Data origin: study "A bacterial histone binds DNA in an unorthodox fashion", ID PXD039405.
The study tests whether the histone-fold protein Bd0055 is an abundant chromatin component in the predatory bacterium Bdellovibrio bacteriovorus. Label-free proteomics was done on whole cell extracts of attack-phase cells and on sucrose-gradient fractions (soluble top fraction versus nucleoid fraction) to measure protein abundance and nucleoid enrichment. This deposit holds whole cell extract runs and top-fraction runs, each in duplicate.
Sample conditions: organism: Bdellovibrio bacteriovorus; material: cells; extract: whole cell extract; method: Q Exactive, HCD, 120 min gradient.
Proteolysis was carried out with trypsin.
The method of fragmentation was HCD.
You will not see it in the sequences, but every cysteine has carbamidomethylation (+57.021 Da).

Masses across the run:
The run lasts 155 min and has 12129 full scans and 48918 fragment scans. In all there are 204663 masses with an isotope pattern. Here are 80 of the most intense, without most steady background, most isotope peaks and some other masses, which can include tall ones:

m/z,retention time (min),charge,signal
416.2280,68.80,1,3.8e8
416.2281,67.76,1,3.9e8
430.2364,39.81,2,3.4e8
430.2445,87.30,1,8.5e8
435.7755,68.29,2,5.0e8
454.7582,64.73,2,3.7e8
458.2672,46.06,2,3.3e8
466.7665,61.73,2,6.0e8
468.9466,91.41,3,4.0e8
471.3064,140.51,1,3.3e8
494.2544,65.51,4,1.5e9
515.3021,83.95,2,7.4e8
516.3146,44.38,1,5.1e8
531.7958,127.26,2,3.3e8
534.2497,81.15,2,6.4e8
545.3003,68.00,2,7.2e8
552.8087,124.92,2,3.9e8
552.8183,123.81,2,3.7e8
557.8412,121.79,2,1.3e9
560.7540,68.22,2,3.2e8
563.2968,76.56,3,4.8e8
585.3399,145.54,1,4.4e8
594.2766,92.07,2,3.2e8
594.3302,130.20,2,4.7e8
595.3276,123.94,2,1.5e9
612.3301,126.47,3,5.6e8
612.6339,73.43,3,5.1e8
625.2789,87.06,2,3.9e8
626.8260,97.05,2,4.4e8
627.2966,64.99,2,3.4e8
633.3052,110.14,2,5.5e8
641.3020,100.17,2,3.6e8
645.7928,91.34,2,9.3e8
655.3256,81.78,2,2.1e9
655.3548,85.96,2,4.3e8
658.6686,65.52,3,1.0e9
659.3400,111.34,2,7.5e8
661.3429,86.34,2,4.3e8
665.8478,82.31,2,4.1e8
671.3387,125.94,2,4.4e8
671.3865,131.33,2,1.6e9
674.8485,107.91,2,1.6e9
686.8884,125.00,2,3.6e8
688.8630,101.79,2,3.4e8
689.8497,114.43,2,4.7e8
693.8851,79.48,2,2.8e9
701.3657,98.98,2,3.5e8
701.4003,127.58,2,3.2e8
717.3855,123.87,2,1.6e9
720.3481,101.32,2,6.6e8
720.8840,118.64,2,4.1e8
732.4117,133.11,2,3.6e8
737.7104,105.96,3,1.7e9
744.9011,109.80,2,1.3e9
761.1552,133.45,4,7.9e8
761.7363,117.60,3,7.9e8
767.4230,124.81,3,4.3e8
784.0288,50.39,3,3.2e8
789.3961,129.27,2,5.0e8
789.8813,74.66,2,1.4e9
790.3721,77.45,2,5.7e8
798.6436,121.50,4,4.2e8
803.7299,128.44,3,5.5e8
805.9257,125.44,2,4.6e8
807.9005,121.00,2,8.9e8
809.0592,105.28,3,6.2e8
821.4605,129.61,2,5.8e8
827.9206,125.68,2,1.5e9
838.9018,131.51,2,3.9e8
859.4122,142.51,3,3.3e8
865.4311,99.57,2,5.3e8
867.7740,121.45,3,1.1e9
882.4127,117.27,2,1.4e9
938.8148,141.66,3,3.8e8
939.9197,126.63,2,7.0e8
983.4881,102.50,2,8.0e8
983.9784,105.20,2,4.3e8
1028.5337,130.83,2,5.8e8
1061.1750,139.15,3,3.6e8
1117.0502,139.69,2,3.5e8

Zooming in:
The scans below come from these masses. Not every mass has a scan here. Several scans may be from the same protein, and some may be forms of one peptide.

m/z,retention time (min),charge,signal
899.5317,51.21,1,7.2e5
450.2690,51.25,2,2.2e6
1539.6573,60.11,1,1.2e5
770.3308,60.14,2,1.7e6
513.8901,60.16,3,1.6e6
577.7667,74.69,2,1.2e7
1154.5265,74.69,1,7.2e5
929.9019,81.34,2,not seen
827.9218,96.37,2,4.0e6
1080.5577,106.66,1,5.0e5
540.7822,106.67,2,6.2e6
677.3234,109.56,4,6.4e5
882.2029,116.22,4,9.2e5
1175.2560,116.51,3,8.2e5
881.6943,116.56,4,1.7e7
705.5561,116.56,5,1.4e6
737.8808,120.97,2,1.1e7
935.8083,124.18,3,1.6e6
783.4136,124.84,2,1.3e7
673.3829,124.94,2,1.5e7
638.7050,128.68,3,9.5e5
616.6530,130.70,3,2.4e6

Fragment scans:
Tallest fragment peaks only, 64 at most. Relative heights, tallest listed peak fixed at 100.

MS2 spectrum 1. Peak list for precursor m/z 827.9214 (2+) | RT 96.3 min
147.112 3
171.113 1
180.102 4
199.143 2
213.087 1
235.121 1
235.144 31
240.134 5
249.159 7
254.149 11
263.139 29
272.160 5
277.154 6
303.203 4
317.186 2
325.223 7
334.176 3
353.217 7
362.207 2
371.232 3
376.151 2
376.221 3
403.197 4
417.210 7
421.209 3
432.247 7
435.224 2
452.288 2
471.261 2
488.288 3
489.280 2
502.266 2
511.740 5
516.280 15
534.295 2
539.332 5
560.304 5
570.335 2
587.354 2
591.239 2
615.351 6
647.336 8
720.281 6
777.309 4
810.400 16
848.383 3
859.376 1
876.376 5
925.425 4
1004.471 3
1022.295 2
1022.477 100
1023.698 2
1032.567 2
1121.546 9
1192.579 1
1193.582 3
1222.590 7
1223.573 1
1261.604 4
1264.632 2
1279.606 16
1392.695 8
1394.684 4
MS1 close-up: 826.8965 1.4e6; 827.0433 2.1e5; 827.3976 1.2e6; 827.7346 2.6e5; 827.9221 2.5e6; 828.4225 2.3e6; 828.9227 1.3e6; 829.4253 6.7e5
Possible peptides:
1) VYLGTVPDYSQEGVK, probability 0.99
Protein: Component of the Tol biopolymer transport system (Bd2053, Q6MLF8)
Marked peaks:
147.112 3 y1
171.113 1 int. LG
180.102 4 n/a
199.143 2 n/a
213.087 1 int. PD
235.121 1 n/a
235.144 31 a2
240.134 5 n/a
249.159 7 int. YL-CO
254.149 11 int. LGT-H2O
263.139 29 b2
272.160 5 int. LGT
277.154 6 int. YL
303.203 4 y3
317.186 2 n/a
325.223 7 n/a
334.176 3 int. YLG
353.217 7 n/a
362.207 2 n/a
371.232 3 n/a
376.151 2 int. PDY
376.221 3 b3
403.197 4 n/a
417.210 7 n/a
421.209 3 n/a
432.247 7 y4
435.224 2 int. YLGT
452.288 2 n/a
471.261 2 n/a
488.288 3 n/a
489.280 2 n/a
502.266 2 n/a
511.740 5 y9++
516.280 15 b5-H2O
534.295 2 b5
539.332 5 n/a
560.304 5 y5
570.335 2 n/a
587.354 2 n/a
591.239 2 int. PDYSQ
615.351 6 b6-H2O
647.336 8 y6
720.281 6 int. PDYSQE
777.309 4 n/a
810.400 16 y7
848.383 3 n/a
859.376 1 n/a
876.376 5 n/a
925.425 4 y8
1004.471 3 y9-H2O
1022.295 2 n/a
1022.477 100 y9
1023.698 2 n/a
1032.567 2 n/a
1121.546 9 y10
1192.579 1 n/a
1193.582 3 n/a
1222.590 7 y11
1223.573 1 b11
1261.604 4 y12-H2O
1264.632 2 n/a
1279.606 16 y12
1392.695 8 y13
1394.684 4 n/a

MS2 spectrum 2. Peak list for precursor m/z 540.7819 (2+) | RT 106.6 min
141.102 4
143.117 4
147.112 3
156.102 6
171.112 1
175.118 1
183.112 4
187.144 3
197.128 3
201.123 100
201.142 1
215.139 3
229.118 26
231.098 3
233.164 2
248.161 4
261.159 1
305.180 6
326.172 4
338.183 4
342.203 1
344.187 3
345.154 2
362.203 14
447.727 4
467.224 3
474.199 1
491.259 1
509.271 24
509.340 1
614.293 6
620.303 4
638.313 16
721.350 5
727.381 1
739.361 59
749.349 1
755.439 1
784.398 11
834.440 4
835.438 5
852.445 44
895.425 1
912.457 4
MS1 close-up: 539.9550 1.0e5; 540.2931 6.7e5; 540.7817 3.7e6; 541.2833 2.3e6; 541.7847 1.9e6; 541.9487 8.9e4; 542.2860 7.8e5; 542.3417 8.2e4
Possible peptides:
1) DIITEFGGTK, probability 0.99
Protein: Component of the Tol biopolymer transport system (Bd2053, Q6MLF8)
Marked peaks:
141.102 4 n/a
143.117 4 n/a
147.112 3 y1
156.102 6 n/a
171.112 1 n/a
175.118 1 n/a
183.112 4 n/a
187.144 3 int. IT-CO
197.128 3 int. IT-H2O
201.123 100 a2
201.142 1 n/a
215.139 3 int. IT
229.118 26 b2
231.098 3 int. TE
233.164 2 n/a
248.161 4 y2
261.159 1 n/a
305.180 6 y3
326.172 4 n/a
338.183 4 n/a
342.203 1 b3
344.187 3 n/a
345.154 2 n/a
362.203 14 y4
447.727 4 n/a
467.224 3 n/a
474.199 1 n/a
491.259 1 y5-H2O
509.271 24 y5
509.340 1 n/a
614.293 6 n/a
620.303 4 y6-H2O
638.313 16 y6
721.350 5 y7-H2O
727.381 1 n/a
739.361 59 y7
749.349 1 n/a
755.439 1 n/a
784.398 11 n/a
834.440 4 y8-H2O
835.438 5 n/a
852.445 44 y8
895.425 1 n/a
912.457 4 n/a

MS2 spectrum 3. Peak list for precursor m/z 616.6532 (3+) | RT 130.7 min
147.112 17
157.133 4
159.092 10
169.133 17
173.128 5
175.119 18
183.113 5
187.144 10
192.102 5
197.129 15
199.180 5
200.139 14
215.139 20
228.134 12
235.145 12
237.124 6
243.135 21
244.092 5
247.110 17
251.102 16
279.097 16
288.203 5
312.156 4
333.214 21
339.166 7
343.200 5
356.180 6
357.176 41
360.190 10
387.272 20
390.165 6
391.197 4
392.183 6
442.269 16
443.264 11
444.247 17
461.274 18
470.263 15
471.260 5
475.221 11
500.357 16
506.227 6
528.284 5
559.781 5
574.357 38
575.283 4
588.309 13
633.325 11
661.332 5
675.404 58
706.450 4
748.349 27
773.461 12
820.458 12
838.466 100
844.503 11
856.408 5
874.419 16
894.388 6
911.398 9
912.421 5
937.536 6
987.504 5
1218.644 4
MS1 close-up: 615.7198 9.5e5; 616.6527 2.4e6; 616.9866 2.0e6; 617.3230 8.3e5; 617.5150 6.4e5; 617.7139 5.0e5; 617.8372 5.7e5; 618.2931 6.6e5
Possible peptides:
1) IENLYDYVYTLQSVK, probability 0.99
Protein: Component of the Tol biopolymer transport system (Bd2053, Q6MLF8)
Marked peaks:
147.112 17 y1
157.133 4 n/a
159.092 10 n/a
169.133 17 n/a
173.128 5 n/a
175.119 18 n/a
183.113 5 n/a
187.144 10 n/a
192.102 5 n/a
197.129 15 n/a
199.180 5 n/a
200.139 14 int. NL-CO
215.139 20 a2
228.134 12 int. NL
235.145 12 n/a
237.124 6 n/a
243.135 21 b2
244.092 5 int. EN
247.110 17 n/a
251.102 16 int. YD-CO
279.097 16 int. YD
288.203 5 n/a
312.156 4 n/a
333.214 21 y3
339.166 7 b3-H2O
343.200 5 int. TLQ
356.180 6 n/a
357.176 41 b3
360.190 10 n/a
387.272 20 n/a
390.165 6 n/a
391.197 4 int. NLY
392.183 6 int. LYD
442.269 16 a4
443.264 11 y4-H2O
444.247 17 y4-NH3
461.274 18 y4
470.263 15 b4
471.260 5 n/a
475.221 11 n/a
500.357 16 n/a
506.227 6 int. NLYD
528.284 5 n/a
559.781 5 n/a
574.357 38 y5
575.283 4 n/a
588.309 13 n/a
633.325 11 b5
661.332 5 n/a
675.404 58 y6
706.450 4 n/a
748.349 27 b6
773.461 12 n/a
820.458 12 y7-H2O
838.466 100 y7
844.503 11 n/a
856.408 5 n/a
874.419 16 n/a
894.388 6 b7-NH3
911.398 9 n/a
912.421 5 n/a
937.536 6 y8
987.504 5 n/a
1218.644 4 n/a

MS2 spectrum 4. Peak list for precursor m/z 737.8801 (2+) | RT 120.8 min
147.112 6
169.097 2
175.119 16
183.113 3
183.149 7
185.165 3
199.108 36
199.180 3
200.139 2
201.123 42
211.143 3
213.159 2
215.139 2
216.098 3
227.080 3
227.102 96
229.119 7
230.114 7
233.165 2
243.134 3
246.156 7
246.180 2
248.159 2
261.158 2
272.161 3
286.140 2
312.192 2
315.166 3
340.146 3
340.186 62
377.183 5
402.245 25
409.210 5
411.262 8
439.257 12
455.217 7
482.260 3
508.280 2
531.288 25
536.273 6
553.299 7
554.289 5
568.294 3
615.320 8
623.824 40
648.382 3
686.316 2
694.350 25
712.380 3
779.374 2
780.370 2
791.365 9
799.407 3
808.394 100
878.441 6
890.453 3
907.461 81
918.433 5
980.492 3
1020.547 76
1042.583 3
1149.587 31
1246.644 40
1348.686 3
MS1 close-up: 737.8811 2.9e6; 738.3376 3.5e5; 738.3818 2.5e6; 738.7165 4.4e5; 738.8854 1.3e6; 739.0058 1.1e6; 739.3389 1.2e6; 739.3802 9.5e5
Possible peptides:
1) DIPELVNYEGVAR, probability 0.99
Protein: Component of the Tol biopolymer transport system (Bd2053, Q6MLF8)
Marked peaks:
147.112 6 n/a
169.097 2 n/a
175.119 16 y1
183.113 3 n/a
183.149 7 int. IP-CO
185.165 3 int. LV-CO
199.108 36 int. PE-CO
199.180 3 n/a
200.139 2 n/a
201.123 42 a2
211.143 3 int. IP
213.159 2 int. LV
215.139 2 int. EL-CO
216.098 3 n/a
227.080 3 n/a
227.102 96 int. PE
229.119 7 b2
230.114 7 n/a
233.165 2 n/a
243.134 3 int. EL
246.156 7 y2
246.180 2 n/a
248.159 2 n/a
261.158 2 n/a
272.161 3 n/a
286.140 2 int. EGV
312.192 2 n/a
315.166 3 n/a
340.146 3 n/a
340.186 62 int. IPE
377.183 5 int. VNY
402.245 25 y4
409.210 5 n/a
411.262 8 n/a
439.257 12 int. PELV
455.217 7 b4
482.260 3 n/a
508.280 2 n/a
531.288 25 y5
536.273 6 n/a
553.299 7 int. PELVN
554.289 5 n/a
568.294 3 b5
615.320 8 n/a
623.824 40 y11++
648.382 3 n/a
686.316 2 n/a
694.350 25 y6
712.380 3 n/a
779.374 2 n/a
780.370 2 n/a
791.365 9 y7-NH3
799.407 3 n/a
808.394 100 y7
878.441 6 n/a
890.453 3 n/a
907.461 81 y8
918.433 5 n/a
980.492 3 n/a
1020.547 76 y9
1042.583 3 n/a
1149.587 31 y10
1246.644 40 y11
1348.686 3 n/a

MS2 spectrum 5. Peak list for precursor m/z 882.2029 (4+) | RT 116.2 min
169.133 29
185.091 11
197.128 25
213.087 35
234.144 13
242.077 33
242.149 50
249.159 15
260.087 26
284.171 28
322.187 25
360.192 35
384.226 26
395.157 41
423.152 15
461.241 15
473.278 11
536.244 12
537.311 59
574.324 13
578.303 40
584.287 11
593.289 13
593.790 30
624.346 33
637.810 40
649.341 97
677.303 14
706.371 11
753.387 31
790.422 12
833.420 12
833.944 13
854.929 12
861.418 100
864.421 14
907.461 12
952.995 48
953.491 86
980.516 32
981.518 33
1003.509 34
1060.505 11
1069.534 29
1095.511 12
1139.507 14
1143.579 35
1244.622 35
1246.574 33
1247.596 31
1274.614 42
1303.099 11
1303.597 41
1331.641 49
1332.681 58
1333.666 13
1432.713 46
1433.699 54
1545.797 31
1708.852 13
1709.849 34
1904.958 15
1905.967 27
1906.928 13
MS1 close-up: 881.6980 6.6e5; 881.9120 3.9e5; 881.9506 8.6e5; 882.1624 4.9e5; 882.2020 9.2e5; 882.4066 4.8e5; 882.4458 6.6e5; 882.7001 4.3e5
Possible peptides:
1) AIHAGQAPDPSTGAIMTPVYLTSTYVQESPGVHK as its M+2 isotope, probability 0.90
Protein: Cystathionine gamma-lyase (metB, Q6MGX4)
Marked peaks:
169.133 29 int. PV-CO
185.091 11 int. PS
197.128 25 int. PV
213.087 35 int. PD
234.144 13 n/a
242.077 33 n/a
242.149 50 int. GAI
249.159 15 n/a
260.087 26 n/a
284.171 28 y2
322.187 25 b3
360.192 35 int. PVY
384.226 26 n/a
395.157 41 n/a
423.152 15 n/a
461.241 15 int. TPVY
473.278 11 int. PVYL
536.244 12 n/a
537.311 59 y5
574.324 13 int. PVYLT
578.303 40 b6
584.287 11 n/a
593.289 13 b13-H2O++
593.790 30 b13-H2O++ iso1
624.346 33 y6
637.810 40 b14++
649.341 97 b7
677.303 14 n/a
706.371 11 n/a
753.387 31 y7
790.422 12 n/a
833.420 12 a9
833.944 13 n/a
854.929 12 y15++
861.418 100 b9
864.421 14 y8-NH3
907.461 12 n/a
952.995 48 y17++
953.491 86 y17++ iso1
980.516 32 y9
981.518 33 y9 iso1
1003.509 34 y18++
1060.505 11 n/a
1069.534 29 n/a
1095.511 12 n/a
1139.507 14 n/a
1143.579 35 y10
1244.622 35 y11
1246.574 33 n/a
1247.596 31 n/a
1274.614 42 b14
1303.099 11 n/a
1303.597 41 n/a
1331.641 49 y12
1332.681 58 n/a
1333.666 13 n/a
1432.713 46 y13
1433.699 54 n/a
1545.797 31 y14
1708.852 13 y15
1709.849 34 y15 iso1
1904.958 15 y17
1905.967 27 y17 iso1
1906.928 13 n/a

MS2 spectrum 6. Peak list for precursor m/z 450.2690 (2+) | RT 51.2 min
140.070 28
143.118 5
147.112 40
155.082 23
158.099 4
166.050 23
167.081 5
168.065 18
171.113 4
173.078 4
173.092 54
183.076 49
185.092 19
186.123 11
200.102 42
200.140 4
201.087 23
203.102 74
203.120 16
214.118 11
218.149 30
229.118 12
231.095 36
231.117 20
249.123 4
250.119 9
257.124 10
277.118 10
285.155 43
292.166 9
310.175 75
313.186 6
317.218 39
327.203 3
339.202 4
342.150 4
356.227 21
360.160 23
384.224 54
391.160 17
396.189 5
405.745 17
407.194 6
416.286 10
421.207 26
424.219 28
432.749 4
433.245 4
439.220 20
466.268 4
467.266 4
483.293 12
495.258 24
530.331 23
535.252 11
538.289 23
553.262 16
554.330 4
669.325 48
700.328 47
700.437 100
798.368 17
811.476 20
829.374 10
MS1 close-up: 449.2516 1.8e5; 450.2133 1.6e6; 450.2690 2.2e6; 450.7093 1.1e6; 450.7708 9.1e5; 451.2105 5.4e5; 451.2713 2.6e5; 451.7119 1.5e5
Possible peptides:
1) AQGINVVAK, probability 0.99
Protein: Component of the Tol biopolymer transport system (Bd2053, Q6MLF8)
Marked peaks:
140.070 28 n/a
143.118 5 n/a
147.112 40 y1
155.082 23 n/a
158.099 4 n/a
166.050 23 n/a
167.081 5 n/a
168.065 18 n/a
171.113 4 n/a
173.078 4 n/a
173.092 54 n/a
183.076 49 b2-NH3
185.092 19 n/a
186.123 11 n/a
200.102 42 b2
200.140 4 y2-H2O
201.087 23 n/a
203.102 74 n/a
203.120 16 n/a
214.118 11 n/a
218.149 30 y2
229.118 12 n/a
231.095 36 n/a
231.117 20 n/a
249.123 4 n/a
250.119 9 n/a
257.124 10 b3
277.118 10 n/a
285.155 43 int. GIN
292.166 9 n/a
310.175 75 n/a
313.186 6 int. NVV
317.218 39 y3
327.203 3 int. INV
339.202 4 n/a
342.150 4 n/a
356.227 21 n/a
360.160 23 n/a
384.224 54 int. GINV
391.160 17 n/a
396.189 5 n/a
405.745 17 n/a
407.194 6 n/a
416.286 10 y4
421.207 26 n/a
424.219 28 n/a
432.749 4 n/a
433.245 4 n/a
439.220 20 n/a
466.268 4 n/a
467.266 4 n/a
483.293 12 n/a
495.258 24 n/a
530.331 23 y5
535.252 11 n/a
538.289 23 n/a
553.262 16 n/a
554.330 4 n/a
669.325 48 n/a
700.328 47 n/a
700.437 100 y7
798.368 17 n/a
811.476 20 n/a
829.374 10 n/a

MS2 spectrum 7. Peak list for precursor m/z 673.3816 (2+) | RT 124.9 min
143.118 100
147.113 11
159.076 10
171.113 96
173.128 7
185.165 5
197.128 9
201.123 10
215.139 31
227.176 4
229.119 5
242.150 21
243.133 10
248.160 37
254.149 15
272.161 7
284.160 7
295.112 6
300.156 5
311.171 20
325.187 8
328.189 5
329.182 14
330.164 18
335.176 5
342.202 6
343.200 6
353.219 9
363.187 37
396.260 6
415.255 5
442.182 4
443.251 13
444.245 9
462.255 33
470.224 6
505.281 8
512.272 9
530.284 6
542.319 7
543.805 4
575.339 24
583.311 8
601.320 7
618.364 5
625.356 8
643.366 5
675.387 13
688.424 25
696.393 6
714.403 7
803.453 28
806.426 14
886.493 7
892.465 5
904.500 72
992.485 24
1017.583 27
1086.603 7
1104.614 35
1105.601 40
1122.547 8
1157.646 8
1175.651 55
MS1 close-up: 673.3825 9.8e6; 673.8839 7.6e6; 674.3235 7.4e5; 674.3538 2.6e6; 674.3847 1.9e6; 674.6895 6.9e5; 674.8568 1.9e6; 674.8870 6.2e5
Possible peptides:
1) AVASLTDLLVDTK, probability 0.99
Protein: Component of the Tol biopolymer transport system (Bd2053, Q6MLF8)
Marked peaks:
143.118 100 a2
147.113 11 y1
159.076 10 int. AS
171.113 96 b2
173.128 7 int. SL-CO
185.165 5 n/a
197.128 9 int. LT-H2O
201.123 10 int. SL
215.139 31 int. LT
227.176 4 int. LL
229.119 5 int. DL
242.150 21 b3
243.133 10 n/a
248.160 37 y2
254.149 15 int. ASL-H2O
272.161 7 int. ASL
284.160 7 n/a
295.112 6 n/a
300.156 5 n/a
311.171 20 b4-H2O
325.187 8 n/a
328.189 5 int. LVD
329.182 14 b4
330.164 18 int. LTD
335.176 5 n/a
342.202 6 int. DLL
343.200 6 n/a
353.219 9 n/a
363.187 37 y3
396.260 6 n/a
415.255 5 n/a
442.182 4 n/a
443.251 13 int. LTDL
444.245 9 y4-H2O
462.255 33 y4
470.224 6 n/a
505.281 8 n/a
512.272 9 n/a
530.284 6 n/a
542.319 7 n/a
543.805 4 y10-H2O++
575.339 24 y5
583.311 8 n/a
601.320 7 n/a
618.364 5 n/a
625.356 8 n/a
643.366 5 n/a
675.387 13 n/a
688.424 25 y6
696.393 6 n/a
714.403 7 n/a
803.453 28 y7
806.426 14 n/a
886.493 7 y8-H2O
892.465 5 n/a
904.500 72 y8
992.485 24 n/a
1017.583 27 y9
1086.603 7 y10-H2O
1104.614 35 y10
1105.601 40 n/a
1122.547 8 n/a
1157.646 8 y11-H2O
1175.651 55 y11

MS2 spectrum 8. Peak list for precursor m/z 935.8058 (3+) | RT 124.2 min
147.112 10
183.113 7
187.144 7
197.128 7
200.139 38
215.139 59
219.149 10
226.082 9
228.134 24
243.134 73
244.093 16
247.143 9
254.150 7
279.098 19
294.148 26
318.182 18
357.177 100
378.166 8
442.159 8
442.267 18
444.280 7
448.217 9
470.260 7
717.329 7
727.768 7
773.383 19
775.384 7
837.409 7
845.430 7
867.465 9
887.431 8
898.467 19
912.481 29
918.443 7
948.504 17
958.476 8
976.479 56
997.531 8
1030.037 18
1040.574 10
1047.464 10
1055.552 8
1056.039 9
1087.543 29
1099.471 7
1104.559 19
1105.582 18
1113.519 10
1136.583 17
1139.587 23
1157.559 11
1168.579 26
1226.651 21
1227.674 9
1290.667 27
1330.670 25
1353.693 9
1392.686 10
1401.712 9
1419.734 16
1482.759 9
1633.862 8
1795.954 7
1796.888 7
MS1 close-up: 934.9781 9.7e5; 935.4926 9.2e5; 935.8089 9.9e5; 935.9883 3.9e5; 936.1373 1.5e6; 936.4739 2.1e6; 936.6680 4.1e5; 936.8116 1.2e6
Compared with scan 3, this peptide measures about 957.46 Da heavier. The peaks in common include that scan's b2, b3, b4 and y1. Moved by the same mass: scan 3's y3 to 1290.67 (y11 here).
Possible peptides:
1) IENLYDYVYTLQSVKPNQETIM(ox)K, probability 0.90
Protein: Component of the Tol biopolymer transport system (Bd2053, Q6MLF8)
Marked peaks:
147.112 10 y1
183.113 7 n/a
187.144 7 n/a
197.128 7 n/a
200.139 38 int. NL-CO
215.139 59 a2
219.149 10 n/a
226.082 9 int. EN-H2O
228.134 24 int. NL
243.134 73 b2
244.093 16 int. EN
247.143 9 n/a
254.150 7 n/a
279.098 19 int. YD
294.148 26 y2
318.182 18 n/a
357.177 100 b3
378.166 8 int. DYV
442.159 8 int. YDY
442.267 18 a4
444.280 7 y4-CH4SO
448.217 9 n/a
470.260 7 b4
717.329 7 n/a
727.768 7 n/a
773.383 19 n/a
775.384 7 n/a
837.409 7 n/a
845.430 7 n/a
867.465 9 n/a
887.431 8 n/a
898.467 19 y15++
912.481 29 y8-CH4SO
918.443 7 n/a
948.504 17 n/a
958.476 8 y8-H2O
976.479 56 y8
997.531 8 n/a
1030.037 18 n/a
1040.574 10 y9-CH4SO
1047.464 10 n/a
1055.552 8 n/a
1056.039 9 n/a
1087.543 29 y9-NH3
1099.471 7 n/a
1104.559 19 y9
1105.582 18 n/a
1113.519 10 n/a
1136.583 17 y19-CH4SO++
1139.587 23 n/a
1157.559 11 n/a
1168.579 26 y19++
1226.651 21 n/a
1227.674 9 n/a
1290.667 27 y11
1330.670 25 n/a
1353.693 9 n/a
1392.686 10 n/a
1401.712 9 y12-NH3
1419.734 16 n/a
1482.759 9 n/a
1633.862 8 n/a
1795.954 7 n/a
1796.888 7 n/a

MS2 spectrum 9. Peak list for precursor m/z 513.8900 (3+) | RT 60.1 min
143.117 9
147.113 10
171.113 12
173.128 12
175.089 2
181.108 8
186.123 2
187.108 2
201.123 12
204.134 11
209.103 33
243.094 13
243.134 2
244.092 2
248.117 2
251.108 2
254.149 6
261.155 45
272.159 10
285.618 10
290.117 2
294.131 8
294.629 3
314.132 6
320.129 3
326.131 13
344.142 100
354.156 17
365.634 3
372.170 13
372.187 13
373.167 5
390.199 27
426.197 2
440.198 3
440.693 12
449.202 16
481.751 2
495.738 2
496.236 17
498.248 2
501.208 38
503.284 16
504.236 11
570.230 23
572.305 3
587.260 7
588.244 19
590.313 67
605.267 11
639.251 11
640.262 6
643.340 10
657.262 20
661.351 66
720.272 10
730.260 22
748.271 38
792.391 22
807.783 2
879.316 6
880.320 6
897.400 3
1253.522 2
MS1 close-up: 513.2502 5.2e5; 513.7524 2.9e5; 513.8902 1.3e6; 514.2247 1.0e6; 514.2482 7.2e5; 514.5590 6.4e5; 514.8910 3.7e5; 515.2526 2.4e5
Possible peptides:
1) HAYESCMASLEGGK, probability 0.99
Protein: Cystathionine gamma-lyase (metB, Q6MGX4)
Marked peaks:
143.117 9 n/a
147.113 10 y1
171.113 12 n/a
173.128 12 int. SL-CO
175.089 2 n/a
181.108 8 a2
186.123 2 y2-H2O
187.108 2 y2-NH3
201.123 12 int. SL
204.134 11 y2
209.103 33 b2
243.094 13 n/a
243.134 2 int. LE
244.092 2 int. EGG
248.117 2 n/a
251.108 2 b4++
254.149 6 int. ASL-H2O
261.155 45 y3
272.159 10 int. ASL
285.618 10 b5-H2O++
290.117 2 int. MAS
294.131 8 n/a
294.629 3 n/a
314.132 6 n/a
320.129 3 n/a
326.131 13 n/a
344.142 100 n/a
354.156 17 b3-H2O
365.634 3 b6-H2O++
372.170 13 b3
372.187 13 y4-H2O
373.167 5 n/a
390.199 27 y4
426.197 2 n/a
440.198 3 n/a
440.693 12 n/a
449.202 16 n/a
481.751 2 n/a
495.738 2 n/a
496.236 17 n/a
498.248 2 n/a
501.208 38 b4
503.284 16 y5
504.236 11 n/a
570.230 23 b5-H2O
572.305 3 y6-H2O
587.260 7 n/a
588.244 19 b5
590.313 67 y6
605.267 11 n/a
639.251 11 n/a
640.262 6 b11++
643.340 10 y7-H2O
657.262 20 n/a
661.351 66 y7
720.272 10 a6
730.260 22 b6-H2O
748.271 38 b6
792.391 22 y8
807.783 2 n/a
879.316 6 b7
880.320 6 b7 iso1
897.400 3 n/a
1253.522 2 n/a

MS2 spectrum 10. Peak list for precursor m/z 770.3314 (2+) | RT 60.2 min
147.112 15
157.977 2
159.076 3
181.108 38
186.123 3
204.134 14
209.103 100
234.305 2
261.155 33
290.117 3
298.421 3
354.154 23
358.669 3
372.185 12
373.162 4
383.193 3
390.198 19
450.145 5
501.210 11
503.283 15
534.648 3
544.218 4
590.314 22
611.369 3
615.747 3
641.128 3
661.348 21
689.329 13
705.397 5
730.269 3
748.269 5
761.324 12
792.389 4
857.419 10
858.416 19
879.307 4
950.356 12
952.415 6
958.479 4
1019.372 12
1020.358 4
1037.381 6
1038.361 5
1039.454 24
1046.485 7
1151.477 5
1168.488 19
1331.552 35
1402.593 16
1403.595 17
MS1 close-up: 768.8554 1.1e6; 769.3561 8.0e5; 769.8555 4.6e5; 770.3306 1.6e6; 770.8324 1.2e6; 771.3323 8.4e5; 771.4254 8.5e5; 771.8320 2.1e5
Same neutral mass as scan 9, in a different charge state and at about the same time. Shared peaks include scan 9's y1, y2, y3, y4, y5, y6, y7 and y8.
Possible peptides:
1) HAYESCMASLEGGK, probability 0.99
Protein: Cystathionine gamma-lyase (metB, Q6MGX4)
Marked peaks:
147.112 15 y1
157.977 2 n/a
159.076 3 int. AS
181.108 38 a2
186.123 3 y2-H2O
204.134 14 y2
209.103 100 b2
234.305 2 n/a
261.155 33 y3
290.117 3 int. MAS
298.421 3 n/a
354.154 23 b3-H2O
358.669 3 n/a
372.185 12 y4-H2O
373.162 4 n/a
383.193 3 n/a
390.198 19 y4
450.145 5 int. SCMA
501.210 11 b4
503.283 15 y5
534.648 3 n/a
544.218 4 n/a
590.314 22 y6
611.369 3 n/a
615.747 3 n/a
641.128 3 n/a
661.348 21 y7
689.329 13 n/a
705.397 5 n/a
730.269 3 b6-H2O
748.269 5 b6
761.324 12 precursor-H2O++
792.389 4 y8
857.419 10 n/a
858.416 19 n/a
879.307 4 b7
950.356 12 b8
952.415 6 y9
958.479 4 n/a
1019.372 12 b9-H2O
1020.358 4 n/a
1037.381 6 b9
1038.361 5 n/a
1039.454 24 y10
1046.485 7 n/a
1151.477 5 y11-NH3
1168.488 19 y11
1331.552 35 y12
1402.593 16 y13
1403.595 17 y13 iso1

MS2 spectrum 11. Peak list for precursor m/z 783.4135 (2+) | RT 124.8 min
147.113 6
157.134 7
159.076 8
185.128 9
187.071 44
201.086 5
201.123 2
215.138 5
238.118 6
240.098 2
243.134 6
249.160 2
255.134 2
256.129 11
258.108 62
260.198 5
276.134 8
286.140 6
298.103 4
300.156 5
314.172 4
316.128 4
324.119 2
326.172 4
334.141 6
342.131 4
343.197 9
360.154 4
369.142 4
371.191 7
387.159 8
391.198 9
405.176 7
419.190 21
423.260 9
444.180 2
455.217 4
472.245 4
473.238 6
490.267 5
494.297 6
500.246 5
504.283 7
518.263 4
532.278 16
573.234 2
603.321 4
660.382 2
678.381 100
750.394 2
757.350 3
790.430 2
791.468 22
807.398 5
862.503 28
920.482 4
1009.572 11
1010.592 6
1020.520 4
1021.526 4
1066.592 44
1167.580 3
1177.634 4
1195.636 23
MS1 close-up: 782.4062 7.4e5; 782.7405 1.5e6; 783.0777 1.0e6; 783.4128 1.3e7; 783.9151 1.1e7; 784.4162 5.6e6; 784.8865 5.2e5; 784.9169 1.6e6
Possible peptides:
1) GEALEGFAIPSAYIK, probability 0.99
Protein: Component of the Tol biopolymer transport system (Bd2053, Q6MLF8)
Marked peaks:
147.113 6 y1
157.134 7 int. AL-CO
159.076 8 a2
185.128 9 int. AL
187.071 44 b2
201.086 5 int. EA
201.123 2 n/a
215.138 5 int. LE-CO
238.118 6 int. PSA-H2O
240.098 2 b3-H2O
243.134 6 int. LE
249.160 2 n/a
255.134 2 n/a
256.129 11 int. PSA
258.108 62 b3
260.198 5 y2
276.134 8 int. GFA
286.140 6 n/a
298.103 4 n/a
300.156 5 int. LEG
314.172 4 int. EAL
316.128 4 int. EGF-H2O
324.119 2 n/a
326.172 4 n/a
334.141 6 int. EGF
342.131 4 n/a
343.197 9 a4
360.154 4 n/a
369.142 4 n/a
371.191 7 b4
387.159 8 n/a
391.198 9 n/a
405.176 7 int. EGFA
419.190 21 int. PSAY
423.260 9 y3
444.180 2 n/a
455.217 4 n/a
472.245 4 n/a
473.238 6 n/a
490.267 5 n/a
494.297 6 y4
500.246 5 n/a
504.283 7 n/a
518.263 4 n/a
532.278 16 int. PSAYI
573.234 2 n/a
603.321 4 n/a
660.382 2 n/a
678.381 100 y6
750.394 2 n/a
757.350 3 b8-H2O
790.430 2 n/a
791.468 22 y7
807.398 5 n/a
862.503 28 y8
920.482 4 n/a
1009.572 11 y9
1010.592 6 n/a
1020.520 4 n/a
1021.526 4 n/a
1066.592 44 y10
1167.580 3 n/a
1177.634 4 y11-H2O
1195.636 23 y11

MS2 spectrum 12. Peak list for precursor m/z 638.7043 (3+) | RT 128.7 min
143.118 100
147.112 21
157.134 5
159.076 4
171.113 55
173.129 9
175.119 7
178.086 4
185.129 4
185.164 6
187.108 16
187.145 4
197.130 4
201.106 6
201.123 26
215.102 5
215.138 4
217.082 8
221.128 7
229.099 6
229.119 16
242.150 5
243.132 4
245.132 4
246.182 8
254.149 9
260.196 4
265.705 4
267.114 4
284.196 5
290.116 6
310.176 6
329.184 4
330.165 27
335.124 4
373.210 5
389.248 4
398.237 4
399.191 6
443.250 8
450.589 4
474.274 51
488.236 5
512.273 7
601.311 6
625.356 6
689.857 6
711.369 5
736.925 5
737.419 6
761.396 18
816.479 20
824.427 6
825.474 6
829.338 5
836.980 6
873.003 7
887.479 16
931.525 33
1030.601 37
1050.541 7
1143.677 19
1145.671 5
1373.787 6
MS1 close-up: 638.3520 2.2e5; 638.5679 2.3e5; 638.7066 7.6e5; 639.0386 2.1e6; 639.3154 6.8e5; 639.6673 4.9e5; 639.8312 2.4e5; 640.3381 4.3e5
Relative to scan 7, the neutral mass is about 568.34 Da heavier. Shared peaks include that scan's b2, b3, b4 and y1. Moved by the same mass: scan 7's y3 to 931.53 (y8 here), y4 to 1030.60 (y9 here), y5 to 1143.68 (y10 here).
Possible peptides:
1) AVASLTDLLVDTKLPMVK, probability 0.99
Protein: Component of the Tol biopolymer transport system (Bd2053, Q6MLF8)
Marked peaks:
143.118 100 a2
147.112 21 y1
157.134 5 n/a
159.076 4 int. AS
171.113 55 b2
173.129 9 int. SL-CO
175.119 7 n/a
178.086 4 n/a
185.129 4 n/a
185.164 6 n/a
187.108 16 int. VD-CO
187.145 4 int. LT-CO
197.130 4 int. LT-H2O
201.106 6 int. PM-CO
201.123 26 int. SL
215.102 5 int. VD
215.138 4 int. LT
217.082 8 int. TD
221.128 7 n/a
229.099 6 int. PM
229.119 16 int. DL
242.150 5 b3
243.132 4 n/a
245.132 4 n/a
246.182 8 y2
254.149 9 n/a
260.196 4 n/a
265.705 4 n/a
267.114 4 n/a
284.196 5 n/a
290.116 6 n/a
310.176 6 n/a
329.184 4 b4
330.165 27 int. LTD
335.124 4 n/a
373.210 5 int. ASLT
389.248 4 n/a
398.237 4 n/a
399.191 6 n/a
443.250 8 int. LTDL
450.589 4 n/a
474.274 51 y4
488.236 5 n/a
512.273 7 n/a
601.311 6 n/a
625.356 6 n/a
689.857 6 n/a
711.369 5 n/a
736.925 5 y13++
737.419 6 n/a
761.396 18 n/a
816.479 20 n/a
824.427 6 n/a
825.474 6 n/a
829.338 5 n/a
836.980 6 y15++
873.003 7 n/a
887.479 16 n/a
931.525 33 y8
1030.601 37 y9
1050.541 7 n/a
1143.677 19 y10
1145.671 5 n/a
1373.787 6 n/a

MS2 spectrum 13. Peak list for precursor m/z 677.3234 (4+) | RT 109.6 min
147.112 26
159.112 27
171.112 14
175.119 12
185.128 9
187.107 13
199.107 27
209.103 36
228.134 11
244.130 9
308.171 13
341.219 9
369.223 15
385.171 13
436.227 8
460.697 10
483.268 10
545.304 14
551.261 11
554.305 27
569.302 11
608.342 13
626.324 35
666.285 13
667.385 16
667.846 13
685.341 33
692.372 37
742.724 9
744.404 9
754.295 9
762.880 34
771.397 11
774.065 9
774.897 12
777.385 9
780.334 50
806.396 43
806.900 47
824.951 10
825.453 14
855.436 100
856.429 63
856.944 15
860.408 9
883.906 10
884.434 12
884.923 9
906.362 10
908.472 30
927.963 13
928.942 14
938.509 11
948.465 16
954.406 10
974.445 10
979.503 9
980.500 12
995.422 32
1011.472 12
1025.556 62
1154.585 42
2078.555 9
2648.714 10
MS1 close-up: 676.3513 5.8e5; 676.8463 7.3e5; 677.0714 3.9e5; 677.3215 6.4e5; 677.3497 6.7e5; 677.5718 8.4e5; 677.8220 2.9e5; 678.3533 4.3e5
Possible peptides:
1) AHVGADDNASGVSGVM(ox)ELAHYYANLK as its M+1 isotope, probability 0.99
Protein: Component of the Tol biopolymer transport system (Bd2053, Q6MLF8)
Marked peaks:
147.112 26 y1
159.112 27 n/a
171.112 14 n/a
175.119 12 n/a
185.128 9 n/a
187.107 13 n/a
199.107 27 n/a
209.103 36 b2
228.134 11 int. VGA
244.130 9 int. SGV
308.171 13 b3
341.219 9 n/a
369.223 15 n/a
385.171 13 n/a
436.227 8 b5
460.697 10 b10-H2O++
483.268 10 n/a
545.304 14 n/a
551.261 11 b6
554.305 27 n/a
569.302 11 n/a
608.342 13 y5
626.324 35 n/a
666.285 13 b7
667.385 16 n/a
667.846 13 n/a
685.341 33 n/a
692.372 37 n/a
742.724 9 n/a
744.404 9 n/a
754.295 9 n/a
762.880 34 y13++
771.397 11 y6
774.065 9 n/a
774.897 12 n/a
777.385 9 n/a
780.334 50 b8
806.396 43 y14++
806.900 47 y14++ iso1
824.951 10 n/a
825.453 14 n/a
855.436 100 n/a
856.429 63 n/a
856.944 15 n/a
860.408 9 n/a
883.906 10 n/a
884.434 12 y16++
884.923 9 n/a
906.362 10 n/a
908.472 30 y7
927.963 13 y17++
928.942 14 n/a
938.509 11 n/a
948.465 16 n/a
954.406 10 n/a
974.445 10 n/a
979.503 9 y8
980.500 12 y8 iso1
995.422 32 b11
1011.472 12 y19-H2O++
1025.556 62 n/a
1154.585 42 n/a
2078.555 9 n/a
2648.714 10 n/a

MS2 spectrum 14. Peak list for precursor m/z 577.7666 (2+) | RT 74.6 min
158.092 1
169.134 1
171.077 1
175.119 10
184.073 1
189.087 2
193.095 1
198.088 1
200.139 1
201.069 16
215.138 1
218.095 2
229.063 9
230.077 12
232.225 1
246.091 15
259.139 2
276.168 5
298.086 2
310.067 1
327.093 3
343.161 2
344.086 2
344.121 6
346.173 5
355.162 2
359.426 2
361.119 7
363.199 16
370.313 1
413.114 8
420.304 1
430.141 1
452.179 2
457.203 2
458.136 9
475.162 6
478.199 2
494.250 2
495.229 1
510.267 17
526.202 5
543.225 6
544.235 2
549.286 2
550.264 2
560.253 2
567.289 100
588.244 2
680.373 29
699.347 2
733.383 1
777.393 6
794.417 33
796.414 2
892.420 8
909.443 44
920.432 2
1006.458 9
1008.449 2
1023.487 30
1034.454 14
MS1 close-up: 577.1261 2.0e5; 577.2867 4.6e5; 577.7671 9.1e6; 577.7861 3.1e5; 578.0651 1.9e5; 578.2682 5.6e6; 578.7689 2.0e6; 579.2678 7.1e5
Possible peptides:
1) MNDNLGFSTR, probability 0.99
Protein: Cystathionine gamma-lyase (metB, Q6MGX4)
Marked peaks:
158.092 1 y1-NH3
169.134 1 n/a
171.077 1 int. ST-H2O
175.119 10 y1
184.073 1 n/a
189.087 2 int. ST
193.095 1 n/a
198.088 1 n/a
200.139 1 n/a
201.069 16 n/a
215.138 1 n/a
218.095 2 a2
229.063 9 b2-NH3
230.077 12 int. ND
232.225 1 n/a
246.091 15 b2
259.139 2 y2-NH3
276.168 5 y2
298.086 2 n/a
310.067 1 n/a
327.093 3 n/a
343.161 2 int. DNL
344.086 2 n/a
344.121 6 int. NDN
346.173 5 y3-NH3
355.162 2 n/a
359.426 2 n/a
361.119 7 b3
363.199 16 y3
370.313 1 n/a
413.114 8 n/a
420.304 1 n/a
430.141 1 n/a
452.179 2 n/a
457.203 2 int. NDNL
458.136 9 b4-NH3
475.162 6 b4
478.199 2 n/a
494.250 2 n/a
495.229 1 n/a
510.267 17 y4
526.202 5 n/a
543.225 6 n/a
544.235 2 n/a
549.286 2 n/a
550.264 2 y5-NH3
560.253 2 a5
567.289 100 y5
588.244 2 b5
680.373 29 y6
699.347 2 n/a
733.383 1 n/a
777.393 6 y7-NH3
794.417 33 y7
796.414 2 n/a
892.420 8 y8-NH3
909.443 44 y8
920.432 2 n/a
1006.458 9 y9-NH3
1008.449 2 n/a
1023.487 30 y9
1034.454 14 n/a

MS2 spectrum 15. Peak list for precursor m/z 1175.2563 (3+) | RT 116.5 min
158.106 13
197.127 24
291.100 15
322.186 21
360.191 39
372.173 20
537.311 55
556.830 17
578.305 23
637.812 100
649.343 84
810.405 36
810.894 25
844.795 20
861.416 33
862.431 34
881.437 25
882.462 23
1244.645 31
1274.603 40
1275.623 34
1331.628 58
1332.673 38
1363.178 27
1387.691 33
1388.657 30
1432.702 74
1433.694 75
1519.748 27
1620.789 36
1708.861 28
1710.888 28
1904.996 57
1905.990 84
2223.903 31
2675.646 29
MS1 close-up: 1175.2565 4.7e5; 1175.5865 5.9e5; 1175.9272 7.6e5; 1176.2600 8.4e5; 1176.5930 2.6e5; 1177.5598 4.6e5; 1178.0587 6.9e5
Possible peptides:
1) AIHAGQAPDPSTGAIMTPVYLTSTYVQESPGVHK, probability 0.90
Protein: Cystathionine gamma-lyase (metB, Q6MGX4)
Marked peaks:
158.106 13 n/a
197.127 24 int. PV
291.100 15 n/a
322.186 21 b3
360.191 39 int. PVY
372.173 20 n/a
537.311 55 y5
556.830 17 n/a
578.305 23 b6
637.812 100 b14++
649.343 84 b7
810.405 36 b17++
810.894 25 n/a
844.795 20 n/a
861.416 33 b9
862.431 34 n/a
881.437 25 y8
882.462 23 n/a
1244.645 31 y11
1274.603 40 b14
1275.623 34 n/a
1331.628 58 n/a
1332.673 38 n/a
1363.178 27 n/a
1387.691 33 b15
1388.657 30 n/a
1432.702 74 y13
1433.694 75 y13 iso1
1519.748 27 n/a
1620.789 36 b32++
1708.861 28 y15
1710.888 28 n/a
1904.996 57 y17
1905.990 84 y17 iso1
2223.903 31 n/a
2675.646 29 n/a

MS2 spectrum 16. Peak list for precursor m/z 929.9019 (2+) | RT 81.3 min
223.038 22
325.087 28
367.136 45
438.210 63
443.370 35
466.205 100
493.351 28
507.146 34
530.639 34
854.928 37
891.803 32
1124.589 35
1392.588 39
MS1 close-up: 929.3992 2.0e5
Possible peptides:
1) GGDHVIAM(ox)DDMYGGTFR as its M+1 isotope, probability 0.40
2) GGDHVIAMDDM(ox)YGGTFR as its M+1 isotope, probability 0.20
Protein: Cystathionine gamma-lyase (metB, Q6MGX4), if the peptide is right
Marked peaks for the leading candidate:
223.038 22 n/a
325.087 28 n/a
367.136 45 b4
438.210 63 a5
443.370 35 n/a
466.205 100 b5
493.351 28 n/a
507.146 34 n/a
530.639 34 n/a
854.928 37 n/a
891.803 32 n/a
1124.589 35 n/a
1392.588 39 y12

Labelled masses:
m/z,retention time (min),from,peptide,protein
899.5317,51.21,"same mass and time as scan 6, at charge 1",AQGINVVAK,Component of the Tol biopolymer transport system (Q6MLF8)
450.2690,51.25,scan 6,AQGINVVAK,Component of the Tol biopolymer transport system (Q6MLF8)
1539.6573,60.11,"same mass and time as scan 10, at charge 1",HAYESCMASLEGGK,metB
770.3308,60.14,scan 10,HAYESCMASLEGGK,metB
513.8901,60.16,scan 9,HAYESCMASLEGGK,metB
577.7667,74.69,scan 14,MNDNLGFSTR,metB
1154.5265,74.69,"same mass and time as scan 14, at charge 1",MNDNLGFSTR,metB
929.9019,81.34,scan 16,GGDHVIAM(ox)DDMYGGTFR as its M+1 isotope (only a guess),"metB, if the peptide is right"
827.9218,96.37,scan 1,VYLGTVPDYSQEGVK,Component of the Tol biopolymer transport system (Q6MLF8)
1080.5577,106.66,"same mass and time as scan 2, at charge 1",DIITEFGGTK,Component of the Tol biopolymer transport system (Q6MLF8)
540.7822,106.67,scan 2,DIITEFGGTK,Component of the Tol biopolymer transport system (Q6MLF8)
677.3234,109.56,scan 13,AHVGADDNASGVSGVM(ox)ELAHYYANLK as its M+1 isotope,Component of the Tol biopolymer transport system (Q6MLF8)
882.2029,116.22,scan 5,AIHAGQAPDPSTGAIMTPVYLTSTYVQESPGVHK as its M+2 isotope,metB
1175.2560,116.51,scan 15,AIHAGQAPDPSTGAIMTPVYLTSTYVQESPGVHK,metB
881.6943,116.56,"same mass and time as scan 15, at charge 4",AIHAGQAPDPSTGAIMTPVYLTSTYVQESPGVHK,metB
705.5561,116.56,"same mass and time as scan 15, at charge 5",AIHAGQAPDPSTGAIMTPVYLTSTYVQESPGVHK,metB
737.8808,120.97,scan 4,DIPELVNYEGVAR,Component of the Tol biopolymer transport system (Q6MLF8)
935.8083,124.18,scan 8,IENLYDYVYTLQSVKPNQETIM(ox)K,Component of the Tol biopolymer transport system (Q6MLF8)
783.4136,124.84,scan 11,GEALEGFAIPSAYIK,Component of the Tol biopolymer transport system (Q6MLF8)
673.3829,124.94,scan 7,AVASLTDLLVDTK,Component of the Tol biopolymer transport system (Q6MLF8)
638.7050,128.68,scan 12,AVASLTDLLVDTKLPMVK,Component of the Tol biopolymer transport system (Q6MLF8)
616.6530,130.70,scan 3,IENLYDYVYTLQSVK,Component of the Tol biopolymer transport system (Q6MLF8)

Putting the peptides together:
- Scans 1, 2, 3, 4, 6, 7, 8, 11, 12 and 13: 10 peptides of Component of the Tol biopolymer transport system (Bd2053, Q6MLF8). These scans cover residues 625-639, 649-657, 694-719, 837-849, 853-870, 888-902 and 924-956 of its 974 residues.
- Scans 5, 9, 10, 14 and 15: 3 peptides of Cystathionine gamma-lyase (metB, Q6MGX4). These scans cover residues 4-47 and 60-73 of its 387 residues. Scan 16 may belong here too.